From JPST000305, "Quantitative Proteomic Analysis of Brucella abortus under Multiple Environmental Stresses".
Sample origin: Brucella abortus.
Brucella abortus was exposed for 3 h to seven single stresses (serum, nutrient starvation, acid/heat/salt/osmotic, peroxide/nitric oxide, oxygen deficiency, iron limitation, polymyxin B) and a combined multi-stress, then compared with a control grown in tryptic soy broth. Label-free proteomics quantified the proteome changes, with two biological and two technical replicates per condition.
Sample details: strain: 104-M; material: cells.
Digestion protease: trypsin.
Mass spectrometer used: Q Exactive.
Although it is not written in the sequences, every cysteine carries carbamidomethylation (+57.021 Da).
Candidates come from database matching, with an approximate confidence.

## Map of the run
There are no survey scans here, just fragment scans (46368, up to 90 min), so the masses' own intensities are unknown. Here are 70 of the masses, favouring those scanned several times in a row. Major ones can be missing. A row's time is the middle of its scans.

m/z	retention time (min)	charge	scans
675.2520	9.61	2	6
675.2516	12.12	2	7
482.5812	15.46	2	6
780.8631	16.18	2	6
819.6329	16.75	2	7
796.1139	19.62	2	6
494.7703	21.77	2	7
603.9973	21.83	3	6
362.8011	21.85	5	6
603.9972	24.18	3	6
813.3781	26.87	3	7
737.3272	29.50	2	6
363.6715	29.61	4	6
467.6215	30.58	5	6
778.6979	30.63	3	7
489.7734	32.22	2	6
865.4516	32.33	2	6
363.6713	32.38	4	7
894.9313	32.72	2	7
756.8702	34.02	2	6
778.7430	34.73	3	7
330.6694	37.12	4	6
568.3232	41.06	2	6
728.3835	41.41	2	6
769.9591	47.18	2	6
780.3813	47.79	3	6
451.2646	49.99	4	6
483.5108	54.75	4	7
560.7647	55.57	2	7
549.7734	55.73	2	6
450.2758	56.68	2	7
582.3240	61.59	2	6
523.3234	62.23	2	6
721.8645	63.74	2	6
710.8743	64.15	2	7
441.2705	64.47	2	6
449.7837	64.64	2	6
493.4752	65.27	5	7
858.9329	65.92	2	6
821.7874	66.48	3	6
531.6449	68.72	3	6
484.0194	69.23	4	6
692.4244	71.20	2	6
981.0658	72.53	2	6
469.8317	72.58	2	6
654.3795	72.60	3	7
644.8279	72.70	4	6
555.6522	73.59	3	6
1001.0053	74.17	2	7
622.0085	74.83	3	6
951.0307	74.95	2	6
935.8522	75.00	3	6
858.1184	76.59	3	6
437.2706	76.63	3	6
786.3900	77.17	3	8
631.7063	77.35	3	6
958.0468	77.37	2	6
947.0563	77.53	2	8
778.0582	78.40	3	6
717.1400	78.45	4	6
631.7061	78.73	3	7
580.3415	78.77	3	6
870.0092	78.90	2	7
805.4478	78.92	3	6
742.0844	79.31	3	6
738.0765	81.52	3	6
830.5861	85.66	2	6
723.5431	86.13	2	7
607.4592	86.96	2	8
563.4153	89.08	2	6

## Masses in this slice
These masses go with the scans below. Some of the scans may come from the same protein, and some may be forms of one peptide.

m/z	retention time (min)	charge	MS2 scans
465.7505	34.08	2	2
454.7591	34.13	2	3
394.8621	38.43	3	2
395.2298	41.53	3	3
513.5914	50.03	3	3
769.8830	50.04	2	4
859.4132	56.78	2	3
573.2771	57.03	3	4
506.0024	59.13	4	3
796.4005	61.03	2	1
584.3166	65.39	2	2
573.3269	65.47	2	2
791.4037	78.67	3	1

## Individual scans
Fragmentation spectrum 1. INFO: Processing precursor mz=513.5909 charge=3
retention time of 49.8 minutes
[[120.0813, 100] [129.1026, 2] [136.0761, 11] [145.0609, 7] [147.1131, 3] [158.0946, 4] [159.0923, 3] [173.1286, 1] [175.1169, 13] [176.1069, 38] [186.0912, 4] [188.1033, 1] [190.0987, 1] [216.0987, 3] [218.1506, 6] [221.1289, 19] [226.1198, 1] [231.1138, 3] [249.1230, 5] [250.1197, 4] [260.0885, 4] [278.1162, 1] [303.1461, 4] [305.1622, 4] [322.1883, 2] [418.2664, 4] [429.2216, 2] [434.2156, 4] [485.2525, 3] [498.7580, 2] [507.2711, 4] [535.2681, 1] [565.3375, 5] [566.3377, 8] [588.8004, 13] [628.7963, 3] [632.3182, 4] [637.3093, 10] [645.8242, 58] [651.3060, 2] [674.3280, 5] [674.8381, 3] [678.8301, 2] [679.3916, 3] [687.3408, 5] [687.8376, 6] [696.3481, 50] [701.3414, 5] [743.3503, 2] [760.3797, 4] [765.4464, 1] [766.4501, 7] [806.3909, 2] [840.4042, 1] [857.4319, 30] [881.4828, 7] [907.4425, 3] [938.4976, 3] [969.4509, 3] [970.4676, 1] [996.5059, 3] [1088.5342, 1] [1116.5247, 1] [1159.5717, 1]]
Identified fragments:
175.1169 y1
322.1883 y2
485.2525 y3
632.3182 y4
760.3797 y5
857.4319 y6
429.2216 y6^2
507.2711 y7^2
588.8004 y8^2
645.8242 y9^2
696.3481 y10^2
249.1230 b2
907.4425 b7
158.0946 y1-NH3
305.1622 y2-NH3
743.3503 y5-NH3
840.4042 y6-NH3
996.5059 y7-NH3
498.7580 y7-NH3^2
1159.5717 y8-NH3
637.3093 y9-NH3^2
687.3408 y10-H2O^2
687.8376 y10-NH3^2
231.1138 b2-H2O
221.1289 a2
188.1033 TN-CO internal
216.0987 TN internal
226.1198 PQ internal
250.1197 NY-CO internal
278.1162 NY internal
434.2156 NYR internal
120.0813 F immonium
136.0761 Y immonium
Rank 1: FTNYRPQFYFR [99%]
Source protein: Elongation factor Tu (tuf1, Q2YM08)

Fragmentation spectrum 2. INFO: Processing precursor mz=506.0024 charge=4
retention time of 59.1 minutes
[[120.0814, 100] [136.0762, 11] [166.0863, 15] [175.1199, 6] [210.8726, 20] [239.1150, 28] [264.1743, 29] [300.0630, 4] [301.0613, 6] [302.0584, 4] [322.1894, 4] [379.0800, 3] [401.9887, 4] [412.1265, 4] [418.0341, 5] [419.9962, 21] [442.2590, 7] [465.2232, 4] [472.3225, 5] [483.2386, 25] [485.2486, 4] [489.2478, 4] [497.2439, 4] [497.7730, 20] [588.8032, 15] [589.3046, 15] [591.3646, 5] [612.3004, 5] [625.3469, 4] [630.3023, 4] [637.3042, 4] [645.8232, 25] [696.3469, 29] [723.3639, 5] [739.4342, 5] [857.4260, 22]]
Against scan 1, the neutral mass is about 482.23 Da heavier. Shared peaks include scan 1's y1, y2, y3, y6, y8^2, y9^2 and y10^2.
Identified fragments:
175.1199 y1
322.1894 y2
485.2486 y3
857.4260 y6
588.8032 y8^2
645.8232 y9^2
696.3469 y10^2
239.1150 b2
483.2386 b4
630.3023 b5
637.3042 y9-NH3^2
465.2232 b4-H2O
612.3004 b5-H2O
120.0814 F immonium
136.0762 Y immonium
589.3046 y8^2 iso1
Rank 1: HTPFFTNYRPQFYFR [99%]
Source protein: Elongation factor Tu (tuf1, Q2YM08)

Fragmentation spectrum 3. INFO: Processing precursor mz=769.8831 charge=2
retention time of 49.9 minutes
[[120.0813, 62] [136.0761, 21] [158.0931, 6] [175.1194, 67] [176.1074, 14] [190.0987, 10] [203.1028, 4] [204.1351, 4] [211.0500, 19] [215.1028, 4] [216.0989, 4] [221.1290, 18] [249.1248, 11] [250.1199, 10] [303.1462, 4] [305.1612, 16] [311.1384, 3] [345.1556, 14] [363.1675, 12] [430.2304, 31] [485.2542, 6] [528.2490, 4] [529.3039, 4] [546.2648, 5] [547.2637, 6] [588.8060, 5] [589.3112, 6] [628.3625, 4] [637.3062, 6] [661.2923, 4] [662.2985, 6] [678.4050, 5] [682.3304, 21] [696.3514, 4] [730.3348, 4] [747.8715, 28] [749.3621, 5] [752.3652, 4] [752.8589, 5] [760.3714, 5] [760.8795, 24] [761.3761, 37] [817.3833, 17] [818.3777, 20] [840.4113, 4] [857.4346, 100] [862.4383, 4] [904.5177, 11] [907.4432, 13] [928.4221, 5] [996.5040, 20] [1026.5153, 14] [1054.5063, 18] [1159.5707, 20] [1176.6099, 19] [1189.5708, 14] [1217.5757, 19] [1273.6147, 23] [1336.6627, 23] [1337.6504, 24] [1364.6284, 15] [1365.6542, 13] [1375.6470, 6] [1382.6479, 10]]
The same neutral mass as scan 1, in a different charge state and at about the same time. Shared peaks include that scan's b2, b7, y1, y3, y5, y6, y8^2 and y10^2.
Identified fragments:
175.1194 y1
485.2542 y3
760.3714 y5
857.4346 y6
1176.6099 y8
588.8060 y8^2
696.3514 y10^2
249.1248 b2
363.1675 b3
682.3304 b5
907.4432 b7
1054.5063 b8
1217.5757 b9
1364.6284 b10
158.0931 y1-NH3
305.1612 y2-NH3
840.4113 y6-NH3
996.5040 y7-NH3
1159.5707 y8-NH3
1273.6147 y9-NH3
637.3062 y9-NH3^2
345.1556 b3-H2O
221.1290 a2
1026.5153 a8
760.8795 p-H2O^2
761.3761 p-NH3^2
216.0989 TN internal
311.1384 FY internal
120.0813 F immonium
136.0761 Y immonium
589.3112 y8^2 iso1
Rank 1: FTNYRPQFYFR [99%]
Source protein: Elongation factor Tu (tuf1, Q2YM08)

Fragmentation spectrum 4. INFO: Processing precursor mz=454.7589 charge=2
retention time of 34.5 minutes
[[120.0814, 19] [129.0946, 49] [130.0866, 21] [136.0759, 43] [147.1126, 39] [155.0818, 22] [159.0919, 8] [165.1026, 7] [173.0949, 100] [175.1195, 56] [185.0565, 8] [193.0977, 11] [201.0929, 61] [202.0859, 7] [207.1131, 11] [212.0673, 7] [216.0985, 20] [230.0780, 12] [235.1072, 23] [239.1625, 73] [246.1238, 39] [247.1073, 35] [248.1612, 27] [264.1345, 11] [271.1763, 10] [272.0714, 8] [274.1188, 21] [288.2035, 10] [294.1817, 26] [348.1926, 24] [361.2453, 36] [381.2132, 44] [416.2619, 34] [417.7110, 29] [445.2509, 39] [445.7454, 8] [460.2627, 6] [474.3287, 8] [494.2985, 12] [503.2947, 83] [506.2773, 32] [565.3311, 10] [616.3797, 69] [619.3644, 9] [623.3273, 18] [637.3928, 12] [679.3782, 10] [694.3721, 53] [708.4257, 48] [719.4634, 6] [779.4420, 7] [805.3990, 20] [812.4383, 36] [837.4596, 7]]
Identified fragments:
147.1126 y1
248.1612 y2
361.2453 y3
474.3287 y4
637.3928 y5
708.4257 y6
130.0866 y1-NH3
173.0949 a2
348.1926 AYI internal
136.0759 Y immonium
Rank 1: AEAYILTK [99%]
Source protein: Elongation factor Tu (tuf1, Q2YM08)
Another precursor seems to contribute: DNNALSFK [z=2] - b2 230.0780, y2 294.1817, y3 381.2132, y4 494.2985, y5 565.3311, y6 679.3782

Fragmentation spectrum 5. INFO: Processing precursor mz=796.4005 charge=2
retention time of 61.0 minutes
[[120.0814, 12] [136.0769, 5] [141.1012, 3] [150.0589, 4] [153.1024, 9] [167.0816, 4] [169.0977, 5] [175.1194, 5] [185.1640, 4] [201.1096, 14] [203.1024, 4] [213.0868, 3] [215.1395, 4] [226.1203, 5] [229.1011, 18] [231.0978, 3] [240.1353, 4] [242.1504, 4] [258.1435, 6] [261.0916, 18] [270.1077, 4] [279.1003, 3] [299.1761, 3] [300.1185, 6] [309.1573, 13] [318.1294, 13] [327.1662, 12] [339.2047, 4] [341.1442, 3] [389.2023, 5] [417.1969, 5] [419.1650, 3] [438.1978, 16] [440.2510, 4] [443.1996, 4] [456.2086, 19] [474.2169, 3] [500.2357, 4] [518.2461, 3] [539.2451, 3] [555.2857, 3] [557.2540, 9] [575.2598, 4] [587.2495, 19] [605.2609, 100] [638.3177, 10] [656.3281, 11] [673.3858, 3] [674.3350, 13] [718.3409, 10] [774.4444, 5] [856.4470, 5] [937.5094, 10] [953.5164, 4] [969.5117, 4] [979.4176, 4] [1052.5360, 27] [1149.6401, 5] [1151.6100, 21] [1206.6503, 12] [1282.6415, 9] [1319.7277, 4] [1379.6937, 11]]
Identified fragments:
150.0589 y1
279.1003 y2
605.2609 y6
718.3409 y7
203.1024 b2
318.1294 b3
417.1969 b4
518.2461 b5
575.2598 b6
674.3350 b7
261.0916 y2-H2O
419.1650 y4-H2O
587.2495 y6-H2O
300.1185 b3-H2O
500.2357 b5-H2O
557.2540 b6-H2O
656.3281 b7-H2O
856.4470 b9-H2O
389.2023 a4
141.1012 PA-CO internal
169.0977 PA internal
213.0868 TE-H2O internal
215.1395 TL internal
226.1203 PAG internal
231.0978 TE internal
240.1353 VTG-H2O internal
258.1435 VTG internal
327.1662 PAGT internal
339.2047 LPAG internal
456.2086 PAGTE internal
Rank 1: TTDVTGVVTLPAGTEM [99%]
Source protein: Elongation factor Tu (tuf1, Q2YM08)

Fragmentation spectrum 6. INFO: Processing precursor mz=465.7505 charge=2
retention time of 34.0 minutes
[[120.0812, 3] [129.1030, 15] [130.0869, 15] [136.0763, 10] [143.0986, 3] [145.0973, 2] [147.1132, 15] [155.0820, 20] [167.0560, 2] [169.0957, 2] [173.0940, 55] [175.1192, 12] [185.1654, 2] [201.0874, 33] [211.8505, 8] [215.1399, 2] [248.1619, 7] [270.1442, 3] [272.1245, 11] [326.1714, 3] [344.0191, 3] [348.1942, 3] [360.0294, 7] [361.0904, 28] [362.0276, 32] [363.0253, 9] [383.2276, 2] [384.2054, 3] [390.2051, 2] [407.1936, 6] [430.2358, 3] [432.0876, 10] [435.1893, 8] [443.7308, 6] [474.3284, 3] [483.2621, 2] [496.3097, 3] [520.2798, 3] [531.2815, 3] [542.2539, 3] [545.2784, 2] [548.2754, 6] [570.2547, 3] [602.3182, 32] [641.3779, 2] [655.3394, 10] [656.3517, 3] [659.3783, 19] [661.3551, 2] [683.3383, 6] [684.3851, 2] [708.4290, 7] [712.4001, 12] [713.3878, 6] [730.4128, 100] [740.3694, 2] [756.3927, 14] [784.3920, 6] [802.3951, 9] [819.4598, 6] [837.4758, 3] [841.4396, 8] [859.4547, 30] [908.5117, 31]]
Identified fragments: no ion series assigned
Rank 1: none found

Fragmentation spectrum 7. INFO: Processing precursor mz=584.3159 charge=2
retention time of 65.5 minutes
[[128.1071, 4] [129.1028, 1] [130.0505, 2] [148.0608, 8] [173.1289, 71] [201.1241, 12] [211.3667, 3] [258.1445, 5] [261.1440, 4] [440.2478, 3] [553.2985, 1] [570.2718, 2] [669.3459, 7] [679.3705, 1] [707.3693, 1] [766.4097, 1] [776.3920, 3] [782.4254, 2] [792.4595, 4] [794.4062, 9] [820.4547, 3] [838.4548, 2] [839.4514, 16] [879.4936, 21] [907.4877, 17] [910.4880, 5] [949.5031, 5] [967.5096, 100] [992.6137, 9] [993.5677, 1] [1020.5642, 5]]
Identified fragments: no ion series assigned
Rank 1: unidentified

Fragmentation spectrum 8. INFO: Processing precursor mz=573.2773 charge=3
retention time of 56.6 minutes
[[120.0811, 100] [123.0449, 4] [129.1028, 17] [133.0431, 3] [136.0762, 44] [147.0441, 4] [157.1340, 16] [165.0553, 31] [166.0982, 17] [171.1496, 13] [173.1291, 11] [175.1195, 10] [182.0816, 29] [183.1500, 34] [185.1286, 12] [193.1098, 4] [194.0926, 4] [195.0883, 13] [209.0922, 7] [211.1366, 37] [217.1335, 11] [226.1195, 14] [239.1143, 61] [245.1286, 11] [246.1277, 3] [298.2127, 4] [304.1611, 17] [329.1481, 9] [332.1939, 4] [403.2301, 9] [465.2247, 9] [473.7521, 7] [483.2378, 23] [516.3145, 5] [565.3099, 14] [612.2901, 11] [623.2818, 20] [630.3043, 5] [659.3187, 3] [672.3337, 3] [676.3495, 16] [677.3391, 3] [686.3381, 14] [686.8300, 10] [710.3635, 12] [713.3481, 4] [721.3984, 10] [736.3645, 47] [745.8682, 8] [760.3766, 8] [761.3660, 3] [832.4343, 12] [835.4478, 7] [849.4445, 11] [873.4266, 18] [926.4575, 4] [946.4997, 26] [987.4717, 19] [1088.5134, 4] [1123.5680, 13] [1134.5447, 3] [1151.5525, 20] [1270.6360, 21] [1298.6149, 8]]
Relative to scan 2, the neutral mass is about 303.17 Da lighter. Recurring here: scan 2's b2, b4 and b5. Shifted by that mass: scan 2's y3 to 182.0816 (y1 here).
Identified fragments:
182.0816 y1
329.1481 y2
710.3635 y5
873.4266 y6
987.4717 y7
1088.5134 y8
239.1143 b2
483.2378 b4
630.3043 b5
465.2247 b4-H2O
612.2901 b5-H2O
713.3481 b6-H2O
686.3381 b11-H2O^2
686.8300 b11-NH3^2
120.0811 F immonium
136.0762 Y immonium
Rank 1: HTPFFTNYRPQFY [99%]
Source protein: Elongation factor Tu (tuf1, Q2YM08)

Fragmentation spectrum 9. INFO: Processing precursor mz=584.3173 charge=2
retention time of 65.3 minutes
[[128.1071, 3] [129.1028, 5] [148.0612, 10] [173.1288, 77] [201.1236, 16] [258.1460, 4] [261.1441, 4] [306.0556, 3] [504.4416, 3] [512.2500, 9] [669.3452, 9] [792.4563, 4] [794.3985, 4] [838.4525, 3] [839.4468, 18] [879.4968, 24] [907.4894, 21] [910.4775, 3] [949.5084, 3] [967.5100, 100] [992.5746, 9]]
Identified fragments: no ion series assigned
Rank 1: no peptide assigned

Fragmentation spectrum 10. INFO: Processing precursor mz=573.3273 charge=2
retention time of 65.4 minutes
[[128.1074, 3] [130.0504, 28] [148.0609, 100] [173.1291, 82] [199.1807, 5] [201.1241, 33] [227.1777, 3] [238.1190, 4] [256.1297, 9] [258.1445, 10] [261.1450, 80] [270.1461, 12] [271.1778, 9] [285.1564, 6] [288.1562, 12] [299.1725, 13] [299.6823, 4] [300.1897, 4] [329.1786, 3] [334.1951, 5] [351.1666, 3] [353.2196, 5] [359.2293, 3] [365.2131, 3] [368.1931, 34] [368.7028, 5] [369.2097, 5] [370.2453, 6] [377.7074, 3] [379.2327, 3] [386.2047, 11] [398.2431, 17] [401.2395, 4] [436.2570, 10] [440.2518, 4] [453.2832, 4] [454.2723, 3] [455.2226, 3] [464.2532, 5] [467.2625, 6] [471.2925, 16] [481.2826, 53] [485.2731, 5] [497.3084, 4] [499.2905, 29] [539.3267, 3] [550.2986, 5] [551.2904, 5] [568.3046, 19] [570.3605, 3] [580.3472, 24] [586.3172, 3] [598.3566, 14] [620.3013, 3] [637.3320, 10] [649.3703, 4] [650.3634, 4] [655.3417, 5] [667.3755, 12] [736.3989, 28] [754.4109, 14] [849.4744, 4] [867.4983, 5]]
Identified fragments:
148.0609 y1
261.1450 y2
201.1241 b2
258.1445 b3
329.1786 b4
386.2047 b5
499.2905 b6
598.3566 b7
130.0504 y1-H2O
368.1931 b5-H2O
481.2826 b6-H2O
580.3472 b7-H2O
667.3755 b8-H2O
754.4109 b9-H2O
867.4983 b10-H2O
173.1291 a2
471.2925 a6
570.3605 a7
199.1807 II-CO internal
227.1777 II internal
270.1461 SSI-H2O internal
285.1564 VGAG internal
288.1562 SSI internal
299.1725 GAGI internal
401.2395 SSII internal
Rank 1: TVGAGIVSSIIE [99%]
Source protein: Elongation factor Tu (tuf1, Q2YM08)

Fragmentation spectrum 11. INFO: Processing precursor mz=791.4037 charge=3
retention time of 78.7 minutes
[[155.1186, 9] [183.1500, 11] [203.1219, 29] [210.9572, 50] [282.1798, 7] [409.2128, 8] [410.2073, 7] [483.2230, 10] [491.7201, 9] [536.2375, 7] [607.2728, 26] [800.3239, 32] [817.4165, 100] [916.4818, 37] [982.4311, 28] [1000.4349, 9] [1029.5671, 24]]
Identified fragments:
536.2375 y4
607.2728 y5
817.4165 y7
409.2128 y7^2
916.4818 y8
1029.5671 y9
203.1219 a2
282.1798 PIA internal
483.2230 PGDNV internal
Rank 1: VMPGDNVAMDVTLIVPIAMEEK [60%]
Source protein: Elongation factor Tu (tuf1, Q2YM08), if the peptide is right

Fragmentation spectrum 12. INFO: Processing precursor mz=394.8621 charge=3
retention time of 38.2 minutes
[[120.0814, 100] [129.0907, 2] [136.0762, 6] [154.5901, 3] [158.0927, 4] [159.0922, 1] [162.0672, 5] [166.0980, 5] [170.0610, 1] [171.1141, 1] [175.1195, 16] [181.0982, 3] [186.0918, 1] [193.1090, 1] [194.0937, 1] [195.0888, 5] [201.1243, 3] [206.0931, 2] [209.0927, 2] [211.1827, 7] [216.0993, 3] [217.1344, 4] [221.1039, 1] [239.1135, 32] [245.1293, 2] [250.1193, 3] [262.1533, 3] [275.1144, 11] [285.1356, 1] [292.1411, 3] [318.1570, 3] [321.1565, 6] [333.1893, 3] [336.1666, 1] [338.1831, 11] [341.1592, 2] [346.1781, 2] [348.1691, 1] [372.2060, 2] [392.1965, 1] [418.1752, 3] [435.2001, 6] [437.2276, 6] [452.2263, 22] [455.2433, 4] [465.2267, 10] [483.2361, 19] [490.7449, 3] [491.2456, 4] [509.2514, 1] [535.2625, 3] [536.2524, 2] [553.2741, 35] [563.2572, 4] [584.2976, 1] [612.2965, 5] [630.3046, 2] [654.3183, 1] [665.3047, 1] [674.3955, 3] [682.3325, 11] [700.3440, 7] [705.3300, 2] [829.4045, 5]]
Relative to scan 8, this peptide measures about 535.25 Da lighter. Shared peaks include scan 8's b2, b4 and b5. Moved by the same mass: scan 8's y5 to 175.1195 (y1 here), y6 to 338.1831 (y2 here), y7 to 452.2263 (y3 here), y8 to 553.2741 (y4 here).
Identified fragments:
175.1195 y1
338.1831 y2
452.2263 y3
553.2741 y4
700.3440 y5
239.1135 b2
336.1666 b3
483.2361 b4
630.3046 b5
158.0927 y1-NH3
321.1565 y2-NH3
435.2001 y3-NH3
535.2625 y4-H2O
536.2524 y4-NH3
682.3325 y5-H2O
829.4045 y6-H2O
221.1039 b2-H2O
318.1570 b3-H2O
465.2267 b4-H2O
612.2965 b5-H2O
455.2433 a4
216.0993 TN internal
217.1344 PF-CO internal
245.1293 PF internal
346.1781 TPF internal
392.1965 PFF internal
120.0814 F immonium
136.0762 Y immonium
Rank 1: HTPFFTNYR [99%]
Source protein: Elongation factor Tu (tuf1, Q2YM08)

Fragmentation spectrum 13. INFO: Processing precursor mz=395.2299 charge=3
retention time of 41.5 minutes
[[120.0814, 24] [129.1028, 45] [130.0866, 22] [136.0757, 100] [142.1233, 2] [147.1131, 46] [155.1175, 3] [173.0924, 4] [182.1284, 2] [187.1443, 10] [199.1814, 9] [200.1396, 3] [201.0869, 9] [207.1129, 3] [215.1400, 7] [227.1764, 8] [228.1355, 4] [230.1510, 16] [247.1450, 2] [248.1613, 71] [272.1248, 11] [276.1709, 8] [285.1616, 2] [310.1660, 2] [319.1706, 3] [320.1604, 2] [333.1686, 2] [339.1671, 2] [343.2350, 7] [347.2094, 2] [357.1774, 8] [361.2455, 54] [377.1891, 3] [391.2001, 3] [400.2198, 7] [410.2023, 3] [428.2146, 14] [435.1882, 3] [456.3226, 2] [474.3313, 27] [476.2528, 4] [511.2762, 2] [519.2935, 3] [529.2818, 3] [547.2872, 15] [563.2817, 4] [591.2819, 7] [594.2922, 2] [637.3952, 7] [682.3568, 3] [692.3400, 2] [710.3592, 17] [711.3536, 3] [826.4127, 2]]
Against scan 4, this peptide measures about 275.16 Da heavier. Recurring here: that scan's y1, y2, y3, y4 and y5.
Identified fragments:
147.1131 y1
248.1613 y2
361.2455 y3
474.3313 y4
637.3952 y5
276.1709 b2
347.2094 b3
476.2528 b4
547.2872 b5
710.3592 b6
519.2935 b9^2
129.1028 y1-H2O
130.0866 y1-NH3
230.1510 y2-H2O
343.2350 y3-H2O
456.3226 y4-H2O
529.2818 b5-H2O
692.3400 b6-H2O
682.3568 a6
173.0924 AE-CO internal
187.1443 LT-CO internal
199.1814 IL-CO internal
200.1396 KA internal
201.0869 AE internal
215.1400 LT internal
227.1764 IL internal
272.1248 AEA internal
400.2198 KAEA internal
435.1882 AEAY internal
120.0814 F immonium
136.0757 Y immonium
Rank 1: FKAEAYILTK [99%]
Source protein: Elongation factor Tu (tuf1, Q2YM08)

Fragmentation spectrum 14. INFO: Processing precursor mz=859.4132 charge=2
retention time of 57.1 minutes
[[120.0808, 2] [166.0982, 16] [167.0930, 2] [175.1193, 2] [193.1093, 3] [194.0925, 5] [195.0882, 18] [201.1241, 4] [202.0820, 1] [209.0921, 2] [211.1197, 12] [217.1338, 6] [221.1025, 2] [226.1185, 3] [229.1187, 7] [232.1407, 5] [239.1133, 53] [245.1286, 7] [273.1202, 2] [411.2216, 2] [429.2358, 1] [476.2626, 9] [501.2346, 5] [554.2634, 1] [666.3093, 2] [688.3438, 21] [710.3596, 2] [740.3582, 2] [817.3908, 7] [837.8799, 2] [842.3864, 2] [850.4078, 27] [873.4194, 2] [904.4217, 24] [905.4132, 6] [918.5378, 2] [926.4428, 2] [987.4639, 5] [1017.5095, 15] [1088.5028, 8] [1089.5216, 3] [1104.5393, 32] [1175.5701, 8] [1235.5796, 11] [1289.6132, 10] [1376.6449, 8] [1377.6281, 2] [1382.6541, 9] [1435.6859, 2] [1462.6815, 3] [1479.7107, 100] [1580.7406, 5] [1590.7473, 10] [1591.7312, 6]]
The same neutral mass as scan 8, in a different charge state and at about the same time. The peaks in common include that scan's b2, y5, y6, y7 and y8.
Identified fragments:
554.2634 y4
710.3596 y5
873.4194 y6
987.4639 y7
1088.5028 y8
1235.5796 y9
1382.6541 y10
1479.7107 y11
740.3582 y11^2
1580.7406 y12
239.1133 b2
1462.6815 y11-NH3
221.1025 b2-H2O
211.1197 a2
850.4078 p-H2O^2
217.1338 PF-CO internal
226.1185 PQ internal
245.1286 PF internal
120.0808 F immonium
Rank 1: HTPFFTNYRPQFY [99%]
Source protein: Elongation factor Tu (tuf1, Q2YM08)

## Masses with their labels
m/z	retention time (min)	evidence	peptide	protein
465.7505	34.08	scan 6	unassigned	-
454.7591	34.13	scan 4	AEAYILTK	tuf1
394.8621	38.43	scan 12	HTPFFTNYR	tuf1
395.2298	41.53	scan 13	FKAEAYILTK	tuf1
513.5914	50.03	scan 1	FTNYRPQFYFR	tuf1
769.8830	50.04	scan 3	FTNYRPQFYFR	tuf1
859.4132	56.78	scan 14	HTPFFTNYRPQFY	tuf1
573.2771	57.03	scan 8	HTPFFTNYRPQFY	tuf1
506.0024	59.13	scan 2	HTPFFTNYRPQFYFR	tuf1
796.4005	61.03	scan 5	TTDVTGVVTLPAGTEM	tuf1
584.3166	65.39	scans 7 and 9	unassigned	-
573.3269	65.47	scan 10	TVGAGIVSSIIE	tuf1
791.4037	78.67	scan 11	VMPGDNVAMDVTLIVPIAMEEK (uncertain)	tuf1, if the peptide is right

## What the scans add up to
- Scans 1, 2, 3, 4, 5, 8, 10, 12, 13 and 14: 8 peptides of Elongation factor Tu (tuf1, Q2YM08). These scans cover residues 302-311, 317-347 and 380-391 of its 391 residues. Scan 11 may belong here too.